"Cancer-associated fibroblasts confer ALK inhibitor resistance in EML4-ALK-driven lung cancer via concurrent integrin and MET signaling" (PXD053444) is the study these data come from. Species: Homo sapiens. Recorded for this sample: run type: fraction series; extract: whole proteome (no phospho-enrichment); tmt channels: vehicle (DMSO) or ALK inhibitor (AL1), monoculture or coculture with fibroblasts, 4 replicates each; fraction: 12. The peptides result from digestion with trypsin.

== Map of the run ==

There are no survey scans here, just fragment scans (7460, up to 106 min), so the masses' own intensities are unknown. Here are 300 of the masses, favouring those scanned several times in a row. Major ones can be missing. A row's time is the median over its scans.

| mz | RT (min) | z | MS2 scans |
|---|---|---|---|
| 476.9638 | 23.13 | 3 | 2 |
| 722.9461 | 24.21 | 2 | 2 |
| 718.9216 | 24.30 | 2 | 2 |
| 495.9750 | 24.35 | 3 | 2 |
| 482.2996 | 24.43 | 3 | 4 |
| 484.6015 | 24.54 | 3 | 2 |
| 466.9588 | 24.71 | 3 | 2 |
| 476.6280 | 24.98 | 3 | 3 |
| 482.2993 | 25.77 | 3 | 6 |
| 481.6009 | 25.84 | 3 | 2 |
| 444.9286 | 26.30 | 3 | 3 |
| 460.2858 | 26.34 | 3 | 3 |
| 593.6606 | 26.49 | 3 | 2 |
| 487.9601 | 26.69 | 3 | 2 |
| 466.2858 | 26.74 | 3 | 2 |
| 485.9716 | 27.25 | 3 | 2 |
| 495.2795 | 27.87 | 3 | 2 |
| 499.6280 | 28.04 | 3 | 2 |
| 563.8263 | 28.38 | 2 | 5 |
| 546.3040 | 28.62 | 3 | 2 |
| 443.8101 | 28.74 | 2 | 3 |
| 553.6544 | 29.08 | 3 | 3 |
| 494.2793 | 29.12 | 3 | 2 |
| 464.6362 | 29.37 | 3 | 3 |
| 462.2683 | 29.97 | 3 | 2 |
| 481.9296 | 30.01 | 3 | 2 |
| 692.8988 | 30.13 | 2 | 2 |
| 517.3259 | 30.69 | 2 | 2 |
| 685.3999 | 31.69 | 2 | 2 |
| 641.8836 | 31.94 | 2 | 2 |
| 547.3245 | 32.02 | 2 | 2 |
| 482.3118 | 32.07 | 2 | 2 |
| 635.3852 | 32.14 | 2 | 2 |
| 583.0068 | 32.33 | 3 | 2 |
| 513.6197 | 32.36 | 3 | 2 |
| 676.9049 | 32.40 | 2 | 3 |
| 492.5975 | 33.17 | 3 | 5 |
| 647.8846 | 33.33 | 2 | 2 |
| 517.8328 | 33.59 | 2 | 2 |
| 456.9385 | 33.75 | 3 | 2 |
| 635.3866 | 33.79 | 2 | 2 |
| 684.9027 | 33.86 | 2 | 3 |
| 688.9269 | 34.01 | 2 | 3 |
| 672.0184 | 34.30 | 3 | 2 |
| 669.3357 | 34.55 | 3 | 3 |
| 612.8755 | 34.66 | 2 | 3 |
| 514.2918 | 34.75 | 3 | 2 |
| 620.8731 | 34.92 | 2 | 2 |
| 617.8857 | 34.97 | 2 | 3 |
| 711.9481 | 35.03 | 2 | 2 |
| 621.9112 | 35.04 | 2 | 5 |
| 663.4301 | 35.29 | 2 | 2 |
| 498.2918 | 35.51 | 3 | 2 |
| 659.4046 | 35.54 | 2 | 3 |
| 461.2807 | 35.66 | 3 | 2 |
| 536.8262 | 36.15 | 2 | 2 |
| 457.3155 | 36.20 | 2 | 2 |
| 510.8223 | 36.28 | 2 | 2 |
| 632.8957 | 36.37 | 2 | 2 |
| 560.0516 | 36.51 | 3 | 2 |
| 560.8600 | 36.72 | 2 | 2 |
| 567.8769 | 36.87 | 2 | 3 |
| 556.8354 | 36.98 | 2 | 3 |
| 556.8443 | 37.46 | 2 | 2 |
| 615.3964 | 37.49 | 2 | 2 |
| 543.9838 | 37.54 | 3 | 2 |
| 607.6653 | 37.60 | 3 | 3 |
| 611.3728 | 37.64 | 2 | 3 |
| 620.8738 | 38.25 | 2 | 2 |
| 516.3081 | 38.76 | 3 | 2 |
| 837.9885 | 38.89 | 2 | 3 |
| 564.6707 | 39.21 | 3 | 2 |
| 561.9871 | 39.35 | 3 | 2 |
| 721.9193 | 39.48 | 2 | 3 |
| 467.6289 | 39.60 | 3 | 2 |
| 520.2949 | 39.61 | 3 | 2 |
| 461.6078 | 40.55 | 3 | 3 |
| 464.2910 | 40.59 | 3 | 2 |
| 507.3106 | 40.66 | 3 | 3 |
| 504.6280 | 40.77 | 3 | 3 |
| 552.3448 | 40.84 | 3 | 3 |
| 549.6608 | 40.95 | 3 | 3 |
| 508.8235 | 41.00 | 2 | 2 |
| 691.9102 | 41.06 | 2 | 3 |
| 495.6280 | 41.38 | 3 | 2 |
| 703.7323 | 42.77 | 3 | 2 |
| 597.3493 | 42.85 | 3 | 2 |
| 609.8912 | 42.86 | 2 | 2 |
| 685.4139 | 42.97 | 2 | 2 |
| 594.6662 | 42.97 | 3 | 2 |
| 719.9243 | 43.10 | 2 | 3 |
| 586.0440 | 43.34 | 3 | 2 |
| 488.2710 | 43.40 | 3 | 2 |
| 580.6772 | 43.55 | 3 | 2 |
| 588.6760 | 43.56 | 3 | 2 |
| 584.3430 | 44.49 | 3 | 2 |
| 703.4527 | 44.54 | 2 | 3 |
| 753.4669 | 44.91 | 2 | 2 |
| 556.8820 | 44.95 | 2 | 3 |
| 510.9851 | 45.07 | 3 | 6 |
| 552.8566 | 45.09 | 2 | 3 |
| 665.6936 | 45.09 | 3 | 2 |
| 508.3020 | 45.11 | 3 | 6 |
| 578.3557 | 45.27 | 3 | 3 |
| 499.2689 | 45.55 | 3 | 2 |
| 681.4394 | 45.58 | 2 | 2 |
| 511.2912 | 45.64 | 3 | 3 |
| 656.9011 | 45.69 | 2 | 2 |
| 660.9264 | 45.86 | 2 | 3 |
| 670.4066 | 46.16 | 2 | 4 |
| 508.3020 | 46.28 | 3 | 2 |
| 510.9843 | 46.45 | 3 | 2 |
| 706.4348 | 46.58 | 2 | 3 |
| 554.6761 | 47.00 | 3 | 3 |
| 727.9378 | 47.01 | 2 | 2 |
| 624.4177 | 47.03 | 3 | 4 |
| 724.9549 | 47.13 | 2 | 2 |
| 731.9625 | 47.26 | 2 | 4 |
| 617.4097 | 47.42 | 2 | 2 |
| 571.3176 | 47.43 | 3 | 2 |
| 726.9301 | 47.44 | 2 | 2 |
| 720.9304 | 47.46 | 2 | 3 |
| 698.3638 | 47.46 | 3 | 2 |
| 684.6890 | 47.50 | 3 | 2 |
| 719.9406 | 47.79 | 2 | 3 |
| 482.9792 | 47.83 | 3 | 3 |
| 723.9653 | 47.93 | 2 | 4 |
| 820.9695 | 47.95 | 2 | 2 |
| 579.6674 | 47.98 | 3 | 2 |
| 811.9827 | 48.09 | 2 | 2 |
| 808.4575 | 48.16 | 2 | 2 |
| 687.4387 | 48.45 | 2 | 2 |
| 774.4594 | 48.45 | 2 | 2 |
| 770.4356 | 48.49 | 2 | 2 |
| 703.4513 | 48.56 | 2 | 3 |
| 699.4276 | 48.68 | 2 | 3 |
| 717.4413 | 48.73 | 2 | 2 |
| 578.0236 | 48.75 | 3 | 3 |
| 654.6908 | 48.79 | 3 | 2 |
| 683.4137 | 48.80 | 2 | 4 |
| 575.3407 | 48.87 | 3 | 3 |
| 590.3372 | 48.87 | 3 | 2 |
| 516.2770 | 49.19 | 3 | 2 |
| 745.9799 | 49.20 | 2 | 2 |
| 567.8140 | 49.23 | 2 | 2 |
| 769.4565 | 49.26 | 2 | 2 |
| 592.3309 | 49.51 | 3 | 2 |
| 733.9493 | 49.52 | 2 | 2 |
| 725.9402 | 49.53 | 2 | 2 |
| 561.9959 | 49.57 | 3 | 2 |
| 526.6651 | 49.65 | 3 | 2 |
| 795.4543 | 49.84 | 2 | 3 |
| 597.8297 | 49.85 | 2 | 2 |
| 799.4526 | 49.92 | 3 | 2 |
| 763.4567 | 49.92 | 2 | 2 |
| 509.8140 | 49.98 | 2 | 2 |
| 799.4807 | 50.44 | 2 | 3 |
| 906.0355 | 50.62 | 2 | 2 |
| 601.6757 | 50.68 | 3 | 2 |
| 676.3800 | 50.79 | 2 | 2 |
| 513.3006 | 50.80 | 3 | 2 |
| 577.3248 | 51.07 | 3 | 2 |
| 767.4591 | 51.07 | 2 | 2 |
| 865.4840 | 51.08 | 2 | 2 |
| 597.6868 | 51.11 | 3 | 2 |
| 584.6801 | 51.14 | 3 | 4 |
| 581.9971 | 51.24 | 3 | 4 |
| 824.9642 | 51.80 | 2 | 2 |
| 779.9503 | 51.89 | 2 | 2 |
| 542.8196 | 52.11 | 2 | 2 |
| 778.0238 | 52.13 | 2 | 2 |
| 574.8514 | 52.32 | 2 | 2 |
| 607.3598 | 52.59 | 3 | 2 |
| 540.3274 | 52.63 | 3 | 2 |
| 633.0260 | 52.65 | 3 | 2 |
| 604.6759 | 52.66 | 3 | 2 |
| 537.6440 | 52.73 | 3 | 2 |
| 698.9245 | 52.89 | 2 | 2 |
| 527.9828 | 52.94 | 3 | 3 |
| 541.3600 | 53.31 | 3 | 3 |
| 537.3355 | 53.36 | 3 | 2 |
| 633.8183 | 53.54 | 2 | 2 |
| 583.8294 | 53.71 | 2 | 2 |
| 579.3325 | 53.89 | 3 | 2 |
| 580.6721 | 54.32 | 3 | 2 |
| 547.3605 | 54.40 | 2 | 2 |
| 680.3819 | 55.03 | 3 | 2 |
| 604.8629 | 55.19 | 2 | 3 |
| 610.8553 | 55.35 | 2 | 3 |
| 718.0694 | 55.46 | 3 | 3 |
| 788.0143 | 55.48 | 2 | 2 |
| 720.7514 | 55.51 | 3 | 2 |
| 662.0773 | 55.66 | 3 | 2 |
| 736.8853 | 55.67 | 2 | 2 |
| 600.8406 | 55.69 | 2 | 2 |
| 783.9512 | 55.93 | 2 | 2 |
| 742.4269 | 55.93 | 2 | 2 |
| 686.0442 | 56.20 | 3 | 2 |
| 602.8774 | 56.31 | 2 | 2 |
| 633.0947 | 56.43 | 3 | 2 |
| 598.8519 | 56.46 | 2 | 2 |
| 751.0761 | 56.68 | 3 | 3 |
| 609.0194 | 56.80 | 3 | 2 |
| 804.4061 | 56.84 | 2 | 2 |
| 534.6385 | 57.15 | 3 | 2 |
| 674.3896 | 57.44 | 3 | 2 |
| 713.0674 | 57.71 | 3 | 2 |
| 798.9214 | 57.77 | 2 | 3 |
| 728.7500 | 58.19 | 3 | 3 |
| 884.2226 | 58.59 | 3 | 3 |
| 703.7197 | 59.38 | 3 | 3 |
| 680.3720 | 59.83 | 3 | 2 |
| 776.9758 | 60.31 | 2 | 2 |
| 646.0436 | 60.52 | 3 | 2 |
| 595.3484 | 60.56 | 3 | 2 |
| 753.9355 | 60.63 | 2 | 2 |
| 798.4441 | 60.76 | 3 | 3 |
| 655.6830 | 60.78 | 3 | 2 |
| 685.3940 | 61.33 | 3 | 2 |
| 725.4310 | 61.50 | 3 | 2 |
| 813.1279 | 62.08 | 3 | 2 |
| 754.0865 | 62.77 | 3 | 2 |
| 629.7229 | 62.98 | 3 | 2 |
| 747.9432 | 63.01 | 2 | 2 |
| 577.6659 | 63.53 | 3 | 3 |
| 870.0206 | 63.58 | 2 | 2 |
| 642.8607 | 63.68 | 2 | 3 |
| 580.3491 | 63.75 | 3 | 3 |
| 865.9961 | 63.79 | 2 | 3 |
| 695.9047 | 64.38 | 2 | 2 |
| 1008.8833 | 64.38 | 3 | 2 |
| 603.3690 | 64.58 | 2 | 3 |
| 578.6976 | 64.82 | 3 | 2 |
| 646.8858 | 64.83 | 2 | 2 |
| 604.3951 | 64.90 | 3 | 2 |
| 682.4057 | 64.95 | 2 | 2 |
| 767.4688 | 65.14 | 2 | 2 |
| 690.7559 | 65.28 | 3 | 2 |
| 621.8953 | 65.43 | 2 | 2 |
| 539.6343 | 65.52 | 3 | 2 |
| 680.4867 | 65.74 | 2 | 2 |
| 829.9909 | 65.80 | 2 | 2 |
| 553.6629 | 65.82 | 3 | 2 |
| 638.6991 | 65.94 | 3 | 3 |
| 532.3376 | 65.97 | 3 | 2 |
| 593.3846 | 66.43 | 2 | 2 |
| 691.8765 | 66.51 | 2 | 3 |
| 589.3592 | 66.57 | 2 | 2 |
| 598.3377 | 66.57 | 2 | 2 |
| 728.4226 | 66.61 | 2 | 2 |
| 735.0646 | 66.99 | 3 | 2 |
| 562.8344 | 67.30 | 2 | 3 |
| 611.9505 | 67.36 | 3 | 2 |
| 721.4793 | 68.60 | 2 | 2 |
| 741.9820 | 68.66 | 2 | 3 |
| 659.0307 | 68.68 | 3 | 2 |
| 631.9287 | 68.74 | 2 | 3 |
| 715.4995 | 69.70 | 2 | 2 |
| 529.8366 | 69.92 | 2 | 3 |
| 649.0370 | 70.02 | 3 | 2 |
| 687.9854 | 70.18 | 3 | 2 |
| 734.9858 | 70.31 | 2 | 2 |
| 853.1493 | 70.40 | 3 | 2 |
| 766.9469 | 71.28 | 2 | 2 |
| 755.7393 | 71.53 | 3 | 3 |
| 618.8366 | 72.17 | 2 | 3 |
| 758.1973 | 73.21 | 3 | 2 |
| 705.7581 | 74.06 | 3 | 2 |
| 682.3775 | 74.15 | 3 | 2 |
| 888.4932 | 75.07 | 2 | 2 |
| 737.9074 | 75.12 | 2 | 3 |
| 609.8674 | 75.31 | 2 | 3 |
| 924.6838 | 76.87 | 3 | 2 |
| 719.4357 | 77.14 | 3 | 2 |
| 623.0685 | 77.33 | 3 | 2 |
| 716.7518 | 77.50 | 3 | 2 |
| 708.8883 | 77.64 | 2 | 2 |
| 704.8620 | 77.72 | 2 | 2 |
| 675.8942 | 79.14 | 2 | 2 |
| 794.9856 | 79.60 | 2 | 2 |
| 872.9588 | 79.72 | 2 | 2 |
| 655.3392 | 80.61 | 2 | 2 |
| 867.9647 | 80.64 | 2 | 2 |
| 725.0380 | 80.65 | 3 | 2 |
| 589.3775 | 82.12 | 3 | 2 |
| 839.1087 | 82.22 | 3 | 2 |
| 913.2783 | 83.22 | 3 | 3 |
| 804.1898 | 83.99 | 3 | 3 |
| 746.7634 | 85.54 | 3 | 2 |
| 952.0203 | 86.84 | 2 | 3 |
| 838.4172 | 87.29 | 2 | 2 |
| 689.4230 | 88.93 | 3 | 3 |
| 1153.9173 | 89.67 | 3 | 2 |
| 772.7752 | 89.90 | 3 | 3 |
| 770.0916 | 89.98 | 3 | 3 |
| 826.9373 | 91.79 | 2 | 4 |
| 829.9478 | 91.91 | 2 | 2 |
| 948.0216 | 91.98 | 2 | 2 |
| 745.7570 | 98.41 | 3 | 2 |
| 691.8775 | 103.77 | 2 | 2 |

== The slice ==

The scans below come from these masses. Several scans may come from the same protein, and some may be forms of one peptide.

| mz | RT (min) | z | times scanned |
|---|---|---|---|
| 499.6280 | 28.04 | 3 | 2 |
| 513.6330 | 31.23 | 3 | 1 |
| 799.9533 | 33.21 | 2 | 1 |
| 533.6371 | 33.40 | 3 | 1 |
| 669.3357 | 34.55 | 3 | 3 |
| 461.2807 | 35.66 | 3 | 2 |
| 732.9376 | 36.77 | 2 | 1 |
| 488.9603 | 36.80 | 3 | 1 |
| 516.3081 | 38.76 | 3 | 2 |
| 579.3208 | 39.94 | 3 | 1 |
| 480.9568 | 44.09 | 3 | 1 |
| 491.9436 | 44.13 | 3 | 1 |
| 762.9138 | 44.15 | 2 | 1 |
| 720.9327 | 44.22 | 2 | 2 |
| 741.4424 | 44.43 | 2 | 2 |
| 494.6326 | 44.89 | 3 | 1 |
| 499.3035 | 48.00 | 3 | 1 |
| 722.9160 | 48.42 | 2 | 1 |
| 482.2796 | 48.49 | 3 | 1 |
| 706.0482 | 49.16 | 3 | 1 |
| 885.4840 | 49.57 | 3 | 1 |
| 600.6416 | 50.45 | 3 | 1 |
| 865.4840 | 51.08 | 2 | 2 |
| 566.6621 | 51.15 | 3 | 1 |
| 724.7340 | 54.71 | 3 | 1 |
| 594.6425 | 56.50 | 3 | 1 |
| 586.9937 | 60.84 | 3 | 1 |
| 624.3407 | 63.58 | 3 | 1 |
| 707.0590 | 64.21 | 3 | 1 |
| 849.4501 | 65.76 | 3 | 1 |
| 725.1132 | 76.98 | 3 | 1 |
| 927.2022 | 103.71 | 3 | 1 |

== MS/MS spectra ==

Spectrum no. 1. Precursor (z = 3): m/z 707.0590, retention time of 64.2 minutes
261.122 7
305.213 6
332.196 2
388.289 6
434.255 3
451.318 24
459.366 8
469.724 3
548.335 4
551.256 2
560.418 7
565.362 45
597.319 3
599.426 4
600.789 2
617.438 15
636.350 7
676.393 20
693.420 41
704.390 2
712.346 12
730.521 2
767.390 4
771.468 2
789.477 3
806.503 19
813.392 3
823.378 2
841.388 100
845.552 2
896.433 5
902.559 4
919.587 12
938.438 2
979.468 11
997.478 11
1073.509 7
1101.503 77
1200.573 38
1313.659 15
Interpreted peaks: 451.32 = y1 +K(tmtpro), 565.36 = y2 +N, 693.42 = y3 +Q, 806.50 = y4 +L, 919.59 = y5 +L, 434.26 = b1 +(tmtpro)-E, 597.32 = b2 +Y, 712.35 = b3 +D, 841.39 = b4 +E, 938.44 = b5 +P, 1101.50 = b6 +Y, 1200.57 = b7 +V, 1313.66 = b8 +L, 548.34 = y2-NH3, 676.39 = y3-NH3, 789.48 = y4-NH3, 902.56 = y5-NH3, 823.38 = b4-H2O, 813.39 = a4, 1073.51 = a6, 261.12 = int PY, 305.21 = cleaved tag
Putative IDs: {"(tmtpro)-EYDEPYVLLQNK(tmtpro)": "99%"}

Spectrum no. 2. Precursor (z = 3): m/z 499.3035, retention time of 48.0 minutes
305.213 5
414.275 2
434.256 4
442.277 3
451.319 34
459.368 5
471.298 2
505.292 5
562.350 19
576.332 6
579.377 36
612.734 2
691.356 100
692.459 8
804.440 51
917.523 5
Interpreted peaks: 451.32 = y1 +K(tmtpro), 579.38 = y2 +Q, 692.46 = y3 +I, 434.26 = b1 +(tmtpro)-E, 505.29 = b2 +A, 576.33 = b3 +A, 691.36 = b4 +D, 804.44 = b5 +I, 917.52 = b6 +I, 562.35 = y2-NH3, 305.21 = cleaved tag
Putative IDs: {"(tmtpro)-EAADIIQK(tmtpro)": "99%"}

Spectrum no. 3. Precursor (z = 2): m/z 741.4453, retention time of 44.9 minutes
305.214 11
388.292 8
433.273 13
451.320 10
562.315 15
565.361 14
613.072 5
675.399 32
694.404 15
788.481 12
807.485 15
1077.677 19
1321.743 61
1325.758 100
Interpreted peaks: 451.32 = y1 +K(tmtpro), 565.36 = y2 +N, 694.40 = y3 +E, 807.49 = y4 +L, 433.27 = b1 +(tmtpro)-Q, 562.32 = b2 +E, 675.40 = b3 +I, 788.48 = b4 +L, 305.21 = cleaved tag
Putative IDs: {"(tmtpro)-QEILENK(tmtpro)": "99%"}

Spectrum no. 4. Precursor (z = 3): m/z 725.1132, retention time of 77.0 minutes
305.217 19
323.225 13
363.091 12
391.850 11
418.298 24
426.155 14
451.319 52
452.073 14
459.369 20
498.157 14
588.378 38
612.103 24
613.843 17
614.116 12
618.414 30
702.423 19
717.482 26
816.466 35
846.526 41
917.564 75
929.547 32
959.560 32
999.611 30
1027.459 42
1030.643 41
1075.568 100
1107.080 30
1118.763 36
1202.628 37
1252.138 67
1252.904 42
Interpreted peaks: 451.32 = y1 +K(tmtpro), 588.38 = y2 +H, 702.42 = y3 +N, 816.47 = y4 +N, 929.55 = y5 +L, 418.30 = b1 +(tmtpro)-I, 618.41 = b3 +SI, 717.48 = b4 +V, 846.53 = b5 +E, 917.56 = b6 +A, 1030.64 = b7 +L
Putative IDs: {"(tmtpro)-ISIVEALTLLNNHK(tmtpro)": "99%"}

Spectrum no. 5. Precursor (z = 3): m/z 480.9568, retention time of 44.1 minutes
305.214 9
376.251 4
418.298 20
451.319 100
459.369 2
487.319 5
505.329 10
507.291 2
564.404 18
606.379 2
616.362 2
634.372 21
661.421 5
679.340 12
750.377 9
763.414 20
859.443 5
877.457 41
Interpreted peaks: 451.32 = y1 +K(tmtpro), 564.40 = y2 +I, 418.30 = b1 +(tmtpro)-I, 505.33 = b2 +S, 634.37 = b3 +E, 763.41 = b4 +E, 877.46 = b5 +N, 661.42 = y3-NH3, 487.32 = b2-H2O, 616.36 = b3-H2O, 859.44 = b5-H2O, 606.38 = a3, 305.21 = cleaved tag
Putative IDs: {"(tmtpro)-ISEENIK(tmtpro)": "99%"}

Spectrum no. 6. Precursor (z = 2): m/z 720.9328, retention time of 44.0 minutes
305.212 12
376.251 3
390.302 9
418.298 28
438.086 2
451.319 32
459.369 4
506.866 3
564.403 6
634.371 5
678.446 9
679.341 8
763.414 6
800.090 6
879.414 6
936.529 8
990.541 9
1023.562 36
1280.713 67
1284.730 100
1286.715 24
Same neutral mass as scan 5, at another charge and at about the same time. The peaks in common include that scan's b1, b3, b4, y1 and y2.
Interpreted peaks: 451.32 = y1 +K(tmtpro), 564.40 = y2 +I, 678.45 = y3 +N, 936.53 = y5 +EE, 1023.56 = y6 +S, 418.30 = b1 +(tmtpro)-I, 634.37 = b3 +SE, 763.41 = b4 +E, 990.54 = b6 +NI, 390.30 = a1, 305.21 = cleaved tag
Putative IDs: {"(tmtpro)-ISEENIK(tmtpro)": "99%"}

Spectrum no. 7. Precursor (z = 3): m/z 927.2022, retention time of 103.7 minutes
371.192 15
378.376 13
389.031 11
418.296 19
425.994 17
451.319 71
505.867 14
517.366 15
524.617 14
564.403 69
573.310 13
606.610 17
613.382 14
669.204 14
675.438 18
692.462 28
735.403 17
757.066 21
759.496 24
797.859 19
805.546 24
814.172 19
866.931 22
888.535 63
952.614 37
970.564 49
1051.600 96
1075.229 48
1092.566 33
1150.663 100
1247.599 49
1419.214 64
Interpreted peaks: 451.32 = y1 +K(tmtpro), 564.40 = y2 +L, 692.46 = y3 +Q, 805.55 = y4 +L, 952.61 = y5 +F, 418.30 = b1 +(tmtpro)-I, 517.37 = b2 +V, 759.50 = b4 +IE, 888.54 = b5 +E, 1051.60 = b6 +Y, 1150.66 = b7 +V, 675.44 = y3-NH3
Putative IDs: {"(tmtpro)-IVIEEYVQQLSGYFLQLK(tmtpro) via the M+1 peak": "95%"}

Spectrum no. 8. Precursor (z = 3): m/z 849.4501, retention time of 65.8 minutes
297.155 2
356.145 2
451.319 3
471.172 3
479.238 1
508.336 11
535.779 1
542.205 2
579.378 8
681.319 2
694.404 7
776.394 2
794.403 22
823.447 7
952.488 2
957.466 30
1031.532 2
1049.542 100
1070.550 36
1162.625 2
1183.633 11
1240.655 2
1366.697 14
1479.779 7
Interpreted peaks: 451.32 = y1 +K(tmtpro), 508.34 = y2 +G, 579.38 = y3 +A, 694.40 = y4 +D, 823.45 = y5 +E, 952.49 = y6 +E, 1049.54 = y7 +P, 1162.63 = y8 +I, 681.32 = b3 +(tmtpro)-EC(cam)S, 794.40 = b4 +I, 957.47 = b5 +Y, 1070.55 = b6 +L, 1183.63 = b7 +I, 1240.66 = b8 +G, 1031.53 = y7-H2O, 776.39 = b4-H2O, 1366.70 = b10-H2O, 1479.78 = b11-H2O, 356.15 = int PEE, 471.17 = int PEED, 542.21 = int PEEDA
Putative IDs: {"(tmtpro)-EC(cam)SIYLIGGSIPEEDAGK(tmtpro)": "99%"}

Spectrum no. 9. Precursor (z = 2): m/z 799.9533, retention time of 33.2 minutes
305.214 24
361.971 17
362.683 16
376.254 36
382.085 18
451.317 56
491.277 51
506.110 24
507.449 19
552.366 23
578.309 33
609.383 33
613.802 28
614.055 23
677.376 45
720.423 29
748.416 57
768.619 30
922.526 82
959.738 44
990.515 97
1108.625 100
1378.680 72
Interpreted peaks: 451.32 = y1 +K(tmtpro), 552.37 = y2 +T, 609.38 = y3 +G, 922.53 = y6 +ANQ, 1108.63 = y8 +SV, 376.25 = b1 +(tmtpro)-A, 491.28 = b2 +D, 578.31 = b3 +S, 677.38 = b4 +V, 748.42 = b5 +A, 990.52 = b7 +NQ, 720.42 = y4-NH3, 305.21 = cleaved tag
Putative IDs: {"(tmtpro)-ADSVANQGTK(tmtpro)": "99%"}

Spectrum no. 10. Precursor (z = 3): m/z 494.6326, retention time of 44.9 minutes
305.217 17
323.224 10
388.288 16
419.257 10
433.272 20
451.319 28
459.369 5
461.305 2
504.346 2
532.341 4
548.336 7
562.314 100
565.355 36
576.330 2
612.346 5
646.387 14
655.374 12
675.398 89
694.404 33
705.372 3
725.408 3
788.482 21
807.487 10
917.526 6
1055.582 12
The same neutral mass as scan 3, at another charge and at about the same time. Shared peaks include scan 3's b1, b2, b3, b4, y1, y3 and y4.
Interpreted peaks: 451.32 = y1 +K(tmtpro), 694.40 = y3 +EN, 807.49 = y4 +L, 433.27 = b1 +(tmtpro)-Q, 562.31 = b2 +E, 675.40 = b3 +I, 788.48 = b4 +L, 917.53 = b5 +E, 548.34 = y2-NH3
Putative IDs: {"(tmtpro)-QEILENK(tmtpro)": "99%"}

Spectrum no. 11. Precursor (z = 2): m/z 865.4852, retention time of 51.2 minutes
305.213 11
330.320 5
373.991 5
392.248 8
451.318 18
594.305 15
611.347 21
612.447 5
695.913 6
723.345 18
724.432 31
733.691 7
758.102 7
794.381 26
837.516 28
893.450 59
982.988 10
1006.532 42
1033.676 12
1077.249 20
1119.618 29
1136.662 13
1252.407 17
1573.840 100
Interpreted peaks: 451.32 = y1 +K(tmtpro), 611.35 = y2 +C(cam), 724.43 = y3 +L, 837.52 = y4 +I, 1136.66 = y7 +EAV, 392.25 = b1 +(tmtpro)-S, 594.31 = b3 +SD, 723.35 = b4 +E, 794.38 = b5 +A, 893.45 = b6 +V, 1006.53 = b7 +I, 1119.62 = b8 +L, 305.21 = cleaved tag
Putative IDs: {"(tmtpro)-SSDEAVILC(cam)K(tmtpro)": "99%"}

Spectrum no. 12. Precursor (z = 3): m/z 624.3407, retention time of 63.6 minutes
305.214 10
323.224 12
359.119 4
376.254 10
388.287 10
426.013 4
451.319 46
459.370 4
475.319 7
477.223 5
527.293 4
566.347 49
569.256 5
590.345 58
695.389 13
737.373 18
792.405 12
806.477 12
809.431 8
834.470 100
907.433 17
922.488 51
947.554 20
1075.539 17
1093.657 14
Interpreted peaks: 451.32 = y1 +K(tmtpro), 566.35 = y2 +D, 695.39 = y3 +E, 809.43 = y4 +N, 376.25 = b1 +(tmtpro)-A, 475.32 = b2 +V, 590.35 = b3 +D, 834.47 = b5 +ML, 947.55 = b6 +L, 792.41 = y4-NH3, 907.43 = y5-NH3, 806.48 = a5, 359.12 = int DNE, 305.21 = cleaved tag
Putative IDs: {"(tmtpro)-AVDMLLDNEDK(tmtpro)": "99%"}

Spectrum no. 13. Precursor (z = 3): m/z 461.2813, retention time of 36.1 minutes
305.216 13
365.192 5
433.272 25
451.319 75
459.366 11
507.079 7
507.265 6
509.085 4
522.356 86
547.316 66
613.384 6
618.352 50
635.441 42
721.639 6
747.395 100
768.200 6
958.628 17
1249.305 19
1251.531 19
Interpreted peaks: 451.32 = y1 +K(tmtpro), 522.36 = y2 +A, 635.44 = y3 +L, 433.27 = b1 +(tmtpro)-Q, 547.32 = b2 +N, 618.35 = b3 +A, 747.40 = b4 +E, 305.22 = cleaved tag
Putative IDs: {"(tmtpro)-QNAELAK(tmtpro)": "99%"}

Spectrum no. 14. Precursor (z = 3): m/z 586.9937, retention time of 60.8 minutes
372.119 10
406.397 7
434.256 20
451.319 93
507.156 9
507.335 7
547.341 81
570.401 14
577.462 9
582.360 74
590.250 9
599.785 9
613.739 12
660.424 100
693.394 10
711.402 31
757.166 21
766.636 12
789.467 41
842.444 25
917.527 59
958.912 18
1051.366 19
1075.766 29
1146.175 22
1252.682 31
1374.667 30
Interpreted peaks: 451.32 = y1 +K(tmtpro), 582.36 = y2 +M, 711.40 = y3 +E, 842.44 = y4 +M, 434.26 = b1 +(tmtpro)-E, 547.34 = b2 +I, 660.42 = b3 +I, 789.47 = b4 +E, 917.53 = b5 +Q, 693.39 = y3-H2O
Putative IDs: {"(tmtpro)-EIIEQMEMK(tmtpro)": "99%"}

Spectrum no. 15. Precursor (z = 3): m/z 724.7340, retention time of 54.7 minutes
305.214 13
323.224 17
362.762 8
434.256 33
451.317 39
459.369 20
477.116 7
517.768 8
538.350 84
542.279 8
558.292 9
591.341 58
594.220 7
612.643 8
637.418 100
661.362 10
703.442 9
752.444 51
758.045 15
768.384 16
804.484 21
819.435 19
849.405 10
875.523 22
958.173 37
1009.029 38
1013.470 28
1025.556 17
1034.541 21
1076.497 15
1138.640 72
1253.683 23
Interpreted peaks: 451.32 = y1 +K(tmtpro), 538.35 = y2 +S, 637.42 = y3 +V, 752.44 = y4 +D, 1025.56 = y6 +C(cam)L, 1138.64 = y7 +L, 434.26 = b1 +(tmtpro)-E, 703.44 = b3 +IR, 804.48 = b4 +T, 1034.54 = b6 +DD, 517.77 = b6++, 768.38 = b10++, 305.21 = cleaved tag
Putative IDs: {"(tmtpro)-EIRTDDLC(cam)LDVSK(tmtpro)": "99%"}

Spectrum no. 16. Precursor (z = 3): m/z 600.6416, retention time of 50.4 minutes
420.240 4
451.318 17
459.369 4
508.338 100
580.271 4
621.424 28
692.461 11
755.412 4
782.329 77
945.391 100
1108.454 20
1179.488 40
Interpreted peaks: 451.32 = y1 +K(tmtpro), 508.34 = y2 +G, 621.42 = y3 +I, 692.46 = y4 +A, 420.24 = b1 +(tmtpro)-D, 580.27 = b2 +C(cam), 782.33 = b4 +SD, 945.39 = b5 +Y, 1108.45 = b6 +Y, 1179.49 = b7 +A
Putative IDs: {"(tmtpro)-DC(cam)SDYYAIGK(tmtpro)": "99%"}

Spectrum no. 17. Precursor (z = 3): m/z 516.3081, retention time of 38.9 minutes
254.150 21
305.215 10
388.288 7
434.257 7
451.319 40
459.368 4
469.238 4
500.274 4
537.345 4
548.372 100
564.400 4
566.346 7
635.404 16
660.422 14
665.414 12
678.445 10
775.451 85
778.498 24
Interpreted peaks: 451.32 = y1 +K(tmtpro), 548.37 = y2 +P, 635.40 = y3 +S, 434.26 = b1 +(tmtpro)-E, 660.42 = b3 +LI, 775.45 = b4 +D, 500.27 = b6++ +HS, 305.22 = cleaved tag
Putative IDs: {"(tmtpro)-ELIDHSPK(tmtpro)": "99%"}

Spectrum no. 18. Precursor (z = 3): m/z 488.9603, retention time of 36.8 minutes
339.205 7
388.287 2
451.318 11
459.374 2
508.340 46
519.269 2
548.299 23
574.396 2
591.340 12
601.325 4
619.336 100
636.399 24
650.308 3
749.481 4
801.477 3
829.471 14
Interpreted peaks: 451.32 = y1 +K(tmtpro), 508.34 = y2 +G, 636.40 = y3 +Q, 749.48 = y4 +I, 548.30 = b3 +(tmtpro)-GEG, 619.34 = b4 +A, 829.47 = b6 +PI, 601.33 = b4-H2O, 591.34 = a4, 801.48 = a6
Putative IDs: {"(tmtpro)-GEGAPIQGK(tmtpro)": "99%"}

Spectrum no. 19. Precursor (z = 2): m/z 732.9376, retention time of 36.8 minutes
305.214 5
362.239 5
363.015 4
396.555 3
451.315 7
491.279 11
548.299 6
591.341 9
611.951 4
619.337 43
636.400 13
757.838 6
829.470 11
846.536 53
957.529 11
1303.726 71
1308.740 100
The same neutral mass as scan 18, in a different charge state and at about the same time. The peaks in common include that scan's b3, b4, b6, y1 and y3.
Interpreted peaks: 451.32 = y1 +K(tmtpro), 636.40 = y3 +QG, 846.54 = y5 +PI, 362.24 = b1 +(tmtpro)-G, 491.28 = b2 +E, 548.30 = b3 +G, 619.34 = b4 +A, 829.47 = b6 +PI, 957.53 = b7 +Q, 591.34 = a4, 305.21 = cleaved tag
Putative IDs: {"(tmtpro)-GEGAPIQGK(tmtpro)": "99%"}

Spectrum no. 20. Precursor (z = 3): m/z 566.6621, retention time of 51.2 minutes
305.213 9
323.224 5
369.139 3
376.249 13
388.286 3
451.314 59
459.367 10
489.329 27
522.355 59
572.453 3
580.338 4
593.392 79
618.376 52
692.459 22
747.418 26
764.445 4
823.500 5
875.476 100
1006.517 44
Interpreted peaks: 451.31 = y1 +K(tmtpro), 522.36 = y2 +A, 593.39 = y3 +A, 692.46 = y4 +V, 823.50 = y5 +M, 376.25 = b1 +(tmtpro)-A, 489.33 = b2 +I, 618.38 = b3 +E, 747.42 = b4 +E, 875.48 = b5 +Q, 1006.52 = b6 +M, 305.21 = cleaved tag
Putative IDs: {"(tmtpro)-AIEEQMVAAK(tmtpro)": "99%"}

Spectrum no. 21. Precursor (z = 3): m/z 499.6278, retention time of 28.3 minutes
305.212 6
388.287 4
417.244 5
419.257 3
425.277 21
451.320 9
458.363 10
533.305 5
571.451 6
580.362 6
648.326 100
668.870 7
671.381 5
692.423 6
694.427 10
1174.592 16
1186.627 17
Interpreted peaks: 451.32 = y1 +K(tmtpro), 580.36 = y2 +E, 425.28 = y4++ +LR, 419.26 = b1 +(tmtpro)-N, 533.31 = b2 +N, 648.33 = b3 +D, 305.21 = cleaved tag
Putative IDs: {"(tmtpro)-NNDLREK(tmtpro)": "99%"}

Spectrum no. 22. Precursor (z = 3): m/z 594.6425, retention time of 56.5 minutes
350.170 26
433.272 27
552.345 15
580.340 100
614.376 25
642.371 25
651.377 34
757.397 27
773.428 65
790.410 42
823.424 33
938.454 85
Interpreted peaks: 350.17 = y3 +FPS, 773.43 = y7, 433.27 = b2 +(tmtpro)-AG, 580.34 = b3 +F, 651.38 = b4 +A, 823.42 = b6 +GD, 938.45 = b7 +D, 790.41 = b13++, 552.35 = a3
Putative IDs: {"(tmtpro)-AGFAGDDAPRAVFPS": "99%"}

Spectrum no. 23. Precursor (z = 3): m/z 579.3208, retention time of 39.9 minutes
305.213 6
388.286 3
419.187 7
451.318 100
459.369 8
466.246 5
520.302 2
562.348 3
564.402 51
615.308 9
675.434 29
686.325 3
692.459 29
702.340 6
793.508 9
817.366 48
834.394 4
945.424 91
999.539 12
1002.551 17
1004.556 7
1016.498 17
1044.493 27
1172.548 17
Interpreted peaks: 451.32 = y1 +K(tmtpro), 564.40 = y2 +I, 692.46 = y3 +Q, 419.19 = b3 +MMR, 615.31 = b5 +PV, 702.34 = b6 +S, 817.37 = b7 +D, 945.42 = b8 +Q, 1044.49 = b9 +V, 1172.55 = b10 +Q, 675.43 = y3-NH3, 1016.50 = a9, 305.21 = cleaved tag
Putative IDs: {"MMRPVSDQVQIK(tmtpro)": "99%"}

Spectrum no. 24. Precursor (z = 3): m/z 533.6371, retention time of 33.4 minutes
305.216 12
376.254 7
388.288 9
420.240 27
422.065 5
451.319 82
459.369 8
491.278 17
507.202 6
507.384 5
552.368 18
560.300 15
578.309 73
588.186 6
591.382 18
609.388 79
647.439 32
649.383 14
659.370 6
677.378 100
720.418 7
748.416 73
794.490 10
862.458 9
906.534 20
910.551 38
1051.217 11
Same neutral mass as scan 9, at another charge and at about the same time. Shared peaks include scan 9's b1, b2, b3, b4, b5, y1, y2 and y3.
Interpreted peaks: 451.32 = y1 +K(tmtpro), 552.37 = y2 +T, 609.39 = y3 +G, 376.25 = b1 +(tmtpro)-A, 491.28 = b2 +D, 578.31 = b3 +S, 677.38 = b4 +V, 748.42 = b5 +A, 862.46 = b6 +N, 591.38 = y3-H2O, 720.42 = y4-NH3, 560.30 = b3-H2O, 659.37 = b4-H2O, 649.38 = a4, 305.22 = cleaved tag
Putative IDs: {"(tmtpro)-ADSVANQGTK(tmtpro)": "99%"}

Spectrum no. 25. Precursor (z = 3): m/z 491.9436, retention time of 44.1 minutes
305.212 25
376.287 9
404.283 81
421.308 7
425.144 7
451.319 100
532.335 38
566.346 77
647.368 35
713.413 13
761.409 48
Interpreted peaks: 451.32 = y1 +K(tmtpro), 566.35 = y2 +D, 713.41 = y3 +F, 404.28 = b1 +(tmtpro)-V, 532.34 = b2 +Q, 647.37 = b3 +D, 761.41 = b4 +N, 376.29 = a1, 305.21 = cleaved tag
Putative IDs: {"(tmtpro)-VQDNFDK(tmtpro)": "99%"}

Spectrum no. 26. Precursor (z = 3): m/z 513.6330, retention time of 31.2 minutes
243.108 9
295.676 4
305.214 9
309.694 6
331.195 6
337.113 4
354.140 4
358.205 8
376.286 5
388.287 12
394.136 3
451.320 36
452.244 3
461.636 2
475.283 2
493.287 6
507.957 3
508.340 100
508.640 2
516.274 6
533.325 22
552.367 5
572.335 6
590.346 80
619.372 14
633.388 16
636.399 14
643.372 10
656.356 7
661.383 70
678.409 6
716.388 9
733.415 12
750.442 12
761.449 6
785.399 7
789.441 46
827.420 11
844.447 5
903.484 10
Interpreted peaks: 451.32 = y1 +K(tmtpro), 508.34 = y2 +G, 636.40 = y3 +Q, 750.44 = y4 +N, 533.33 = b2 +(tmtpro)-VE, 590.35 = b3 +G, 661.38 = b4 +A, 789.44 = b5 +Q, 903.48 = b6 +N, 619.37 = y3-NH3, 733.42 = y4-NH3, 572.34 = b3-H2O, 643.37 = b4-H2O, 376.29 = a1, 633.39 = a4, 761.45 = a5, 507.96 = precursor-NH3+++, 243.11 = int QN, 305.21 = cleaved tag
Putative IDs: {"(tmtpro)-VEGAQNQGK(tmtpro)": "99%"}

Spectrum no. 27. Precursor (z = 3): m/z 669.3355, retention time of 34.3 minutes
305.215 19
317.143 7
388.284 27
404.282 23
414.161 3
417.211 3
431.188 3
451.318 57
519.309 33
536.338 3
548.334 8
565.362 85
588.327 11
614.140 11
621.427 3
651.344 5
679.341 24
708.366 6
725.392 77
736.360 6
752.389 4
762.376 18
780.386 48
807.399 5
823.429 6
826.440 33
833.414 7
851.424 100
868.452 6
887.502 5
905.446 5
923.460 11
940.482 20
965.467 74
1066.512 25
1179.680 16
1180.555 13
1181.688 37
Interpreted peaks: 451.32 = y1 +K(tmtpro), 565.36 = y2 +N, 725.39 = y3 +C(cam), 826.44 = y4 +T, 940.48 = y5 +N, 404.28 = b1 +(tmtpro)-V, 519.31 = b2 +D, 679.34 = b3 +C(cam), 780.39 = b4 +T, 851.42 = b5 +A, 965.47 = b6 +N, 1066.51 = b7 +T, 1180.56 = b8 +N, 548.33 = y2-NH3, 708.37 = y3-NH3, 923.46 = y5-NH3, 762.38 = b4-H2O, 833.41 = b5-H2O, 651.34 = a3, 752.39 = a4, 823.43 = a5, 317.14 = int TNT, 431.19 = int NTNT, 305.22 = cleaved tag
Putative IDs: {"(tmtpro)-VDC(cam)TANTNTC(cam)NK(tmtpro)": "99%"}

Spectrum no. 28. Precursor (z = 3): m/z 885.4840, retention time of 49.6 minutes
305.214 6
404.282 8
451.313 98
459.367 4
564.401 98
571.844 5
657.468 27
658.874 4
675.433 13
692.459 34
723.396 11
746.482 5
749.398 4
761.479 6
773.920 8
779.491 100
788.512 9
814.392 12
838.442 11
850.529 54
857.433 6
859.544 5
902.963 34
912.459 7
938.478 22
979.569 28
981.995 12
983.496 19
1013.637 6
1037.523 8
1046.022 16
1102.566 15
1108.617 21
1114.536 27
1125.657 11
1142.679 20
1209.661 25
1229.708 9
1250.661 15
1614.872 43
Interpreted peaks: 451.31 = y1 +K(tmtpro), 564.40 = y2 +L, 692.46 = y3 +Q, 779.49 = y4 +S, 850.53 = y5 +A, 979.57 = y6 +E, 1108.62 = y7 +E, 1209.66 = y8 +T, 746.48 = b4, 1013.64 = b7 +GPL, 1142.68 = b8 +E, 571.84 = b8++, 1229.71 = b9 +S, 658.87 = b10++ +S, 723.40 = b11++ +E, 773.92 = b12++ +T, 838.44 = b13++ +E, 902.96 = b14++ +E, 938.48 = b15++ +A, 982.00 = b16++ +S, 1046.02 = b17++ +Q, 1102.57 = b18++ +L, 675.43 = y3-NH3, 761.48 = y4-H2O, 1125.66 = b8-NH3, 305.21 = cleaved tag
Putative IDs: {"(tmtpro)-LRTAGPLESSETEEASQLK(tmtpro)": "99%"}

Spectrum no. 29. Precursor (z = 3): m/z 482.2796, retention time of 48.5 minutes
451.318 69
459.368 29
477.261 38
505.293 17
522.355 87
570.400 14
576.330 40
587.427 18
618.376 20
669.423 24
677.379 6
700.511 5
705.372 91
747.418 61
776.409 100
Interpreted peaks: 451.32 = y1 +K(tmtpro), 522.36 = y2 +A, 669.42 = y3 +F, 477.26 = b2 +(tmtpro)-GD, 576.33 = b3 +V, 705.37 = b4 +E, 776.41 = b5 +A, 677.38 = a4
Putative IDs: {"(tmtpro)-GDVEAFAK(tmtpro)": "99%"}

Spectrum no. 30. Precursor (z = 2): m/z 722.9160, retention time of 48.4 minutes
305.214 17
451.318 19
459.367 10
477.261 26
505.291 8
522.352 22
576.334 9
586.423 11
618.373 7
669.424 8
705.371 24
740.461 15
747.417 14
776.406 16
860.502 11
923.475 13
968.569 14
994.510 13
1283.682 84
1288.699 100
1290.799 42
Same neutral mass as scan 29, at another charge and at about the same time. The peaks in common include scan 29's b2, b3, b4, b5, y1, y2 and y3.
Interpreted peaks: 451.32 = y1 +K(tmtpro), 522.35 = y2 +A, 669.42 = y3 +F, 740.46 = y4 +A, 968.57 = y6 +VE, 477.26 = b2 +(tmtpro)-GD, 576.33 = b3 +V, 705.37 = b4 +E, 776.41 = b5 +A, 923.48 = b6 +F, 994.51 = b7 +A, 305.21 = cleaved tag
Putative IDs: {"(tmtpro)-GDVEAFAK(tmtpro)": "99%"}

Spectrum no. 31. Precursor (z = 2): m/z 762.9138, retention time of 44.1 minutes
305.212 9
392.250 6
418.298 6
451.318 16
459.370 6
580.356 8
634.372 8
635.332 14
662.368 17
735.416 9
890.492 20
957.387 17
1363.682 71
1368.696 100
Interpreted peaks: 451.32 = y1 +K(tmtpro), 580.36 = y2 +E, 890.49 = y4 +FY, 392.25 = b1 +(tmtpro)-S, 635.33 = b3 +QD, 305.21 = cleaved tag
Putative IDs: {"(tmtpro)-SQDFYEK(tmtpro)": "75%"}

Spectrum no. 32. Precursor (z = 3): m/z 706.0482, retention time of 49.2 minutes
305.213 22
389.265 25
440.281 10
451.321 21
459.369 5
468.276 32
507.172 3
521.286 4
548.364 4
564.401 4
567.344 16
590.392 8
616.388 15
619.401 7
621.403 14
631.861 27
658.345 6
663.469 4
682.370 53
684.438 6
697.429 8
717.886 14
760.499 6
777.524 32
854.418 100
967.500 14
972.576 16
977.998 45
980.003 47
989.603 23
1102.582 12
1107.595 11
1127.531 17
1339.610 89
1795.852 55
Interpreted peaks: 451.32 = y1 +K(tmtpro), 777.52 = y4 +GIR, 389.27 = y4++, 989.60 = y6 +PD, 631.86 = y8++ +LC(cam), 717.89 = y10++ +GD, 468.28 = b1 +(tmtpro)-Y, 567.34 = b2 +V, 682.37 = b3 +D, 854.42 = b5 +GD, 967.50 = b6 +L, 1127.53 = b7 +C(cam), 1339.61 = b9 +PD, 590.39 = y2-NH3, 760.50 = y4-NH3, 972.58 = y6-NH3, 440.28 = a1, 305.21 = cleaved tag
Putative IDs: {"(tmtpro)-YVDGDLC(cam)PDGIRK(tmtpro)": "99%"}

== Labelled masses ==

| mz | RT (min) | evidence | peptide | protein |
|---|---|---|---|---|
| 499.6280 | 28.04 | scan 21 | (tmtpro)-NNDLREK(tmtpro) | RRBP1 (or a close relative) |
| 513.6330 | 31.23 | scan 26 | (tmtpro)-VEGAQNQGK(tmtpro) | RRBP1 |
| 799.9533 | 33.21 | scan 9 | (tmtpro)-ADSVANQGTK(tmtpro) | RRBP1 |
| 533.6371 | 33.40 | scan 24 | (tmtpro)-ADSVANQGTK(tmtpro) | RRBP1 |
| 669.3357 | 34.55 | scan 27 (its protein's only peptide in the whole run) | (tmtpro)-VDC(cam)TANTNTC(cam)NK(tmtpro) | PDIA3 (rests on one peptide) |
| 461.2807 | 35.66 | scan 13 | (tmtpro)-QNAELAK(tmtpro) | RRBP1 |
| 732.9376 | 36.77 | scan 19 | (tmtpro)-GEGAPIQGK(tmtpro) | RRBP1 |
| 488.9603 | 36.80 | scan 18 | (tmtpro)-GEGAPIQGK(tmtpro) | RRBP1 |
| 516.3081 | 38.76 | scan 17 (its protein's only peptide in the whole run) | (tmtpro)-ELIDHSPK(tmtpro) | NDUFB5 (rests on one peptide) |
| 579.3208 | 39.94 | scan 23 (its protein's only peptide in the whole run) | MMRPVSDQVQIK(tmtpro) | CCDC47 (rests on one peptide) |
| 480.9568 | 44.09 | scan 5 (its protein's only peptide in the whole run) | (tmtpro)-ISEENIK(tmtpro) | AP2M1 (rests on one peptide) |
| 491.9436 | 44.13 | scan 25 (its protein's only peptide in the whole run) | (tmtpro)-VQDNFDK(tmtpro) | SWAP70 (rests on one peptide) |
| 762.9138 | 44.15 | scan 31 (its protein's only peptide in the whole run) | (tmtpro)-SQDFYEK(tmtpro) (uncertain) | NDUFAF2, if the peptide is right (rests on one peptide) |
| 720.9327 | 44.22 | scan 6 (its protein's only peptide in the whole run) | (tmtpro)-ISEENIK(tmtpro) | AP2M1 (rests on one peptide) |
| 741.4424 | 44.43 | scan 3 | (tmtpro)-QEILENK(tmtpro) | SAMM50 |
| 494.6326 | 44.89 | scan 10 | (tmtpro)-QEILENK(tmtpro) | SAMM50 |
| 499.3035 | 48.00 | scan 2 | (tmtpro)-EAADIIQK(tmtpro) | EXOC5 |
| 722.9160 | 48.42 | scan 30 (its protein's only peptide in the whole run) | (tmtpro)-GDVEAFAK(tmtpro) | ADRM1 (rests on one peptide) |
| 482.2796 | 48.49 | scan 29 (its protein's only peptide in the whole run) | (tmtpro)-GDVEAFAK(tmtpro) | ADRM1 (rests on one peptide) |
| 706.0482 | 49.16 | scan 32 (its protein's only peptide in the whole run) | (tmtpro)-YVDGDLC(cam)PDGIRK(tmtpro) | IGF2R (rests on one peptide) |
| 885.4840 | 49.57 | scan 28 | (tmtpro)-LRTAGPLESSETEEASQLK(tmtpro) | RRBP1 |
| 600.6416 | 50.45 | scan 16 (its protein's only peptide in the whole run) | (tmtpro)-DC(cam)SDYYAIGK(tmtpro) | FGL2 (rests on one peptide) |
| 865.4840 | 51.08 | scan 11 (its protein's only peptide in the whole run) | (tmtpro)-SSDEAVILC(cam)K(tmtpro) | PSMD13 (rests on one peptide) |
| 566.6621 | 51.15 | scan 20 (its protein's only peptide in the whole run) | (tmtpro)-AIEEQMVAAK(tmtpro) | NAT10 (rests on one peptide) |
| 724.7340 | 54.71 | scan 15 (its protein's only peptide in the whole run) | (tmtpro)-EIRTDDLC(cam)LDVSK(tmtpro) | GALNT1 (rests on one peptide) |
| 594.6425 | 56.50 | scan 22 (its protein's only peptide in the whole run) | (tmtpro)-AGFAGDDAPRAVFPS | ACTB (or a close relative) (rests on one peptide) |
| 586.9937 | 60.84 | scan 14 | (tmtpro)-EIIEQMEMK(tmtpro) | EXOC5 |
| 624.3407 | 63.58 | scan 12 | (tmtpro)-AVDMLLDNEDK(tmtpro) | VPS41 |
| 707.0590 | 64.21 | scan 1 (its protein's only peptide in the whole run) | (tmtpro)-EYDEPYVLLQNK(tmtpro) | ABCC4 (rests on one peptide) |
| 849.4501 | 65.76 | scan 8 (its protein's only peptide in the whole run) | (tmtpro)-EC(cam)SIYLIGGSIPEEDAGK(tmtpro) | NIT2 (rests on one peptide) |
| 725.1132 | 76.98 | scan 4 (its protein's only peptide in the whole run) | (tmtpro)-ISIVEALTLLNNHK(tmtpro) | NDUFAF4 (rests on one peptide) |
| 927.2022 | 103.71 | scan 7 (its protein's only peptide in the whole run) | (tmtpro)-IVIEEYVQQLSGYFLQLK(tmtpro) via the M+1 peak | PTGS1 (rests on one peptide) |

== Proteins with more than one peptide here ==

- Scans 2 and 14: 2 peptides of Exocyst complex component 5 (EXOC5, O00471). These scans cover residues 158-165 and 523-531 of its 708 residues.
- Scans 9, 13, 18, 19, 21, 24, 26 and 28: 6 peptides of Ribosome-binding protein 1 (RRBP1, Q9P2E9). These scans cover residues 302-310, 540-548, 550-559, 820-826, 1017-1023 and 1332-1350 of its 1410 residues. 1 of the peptides could also come from a close relative.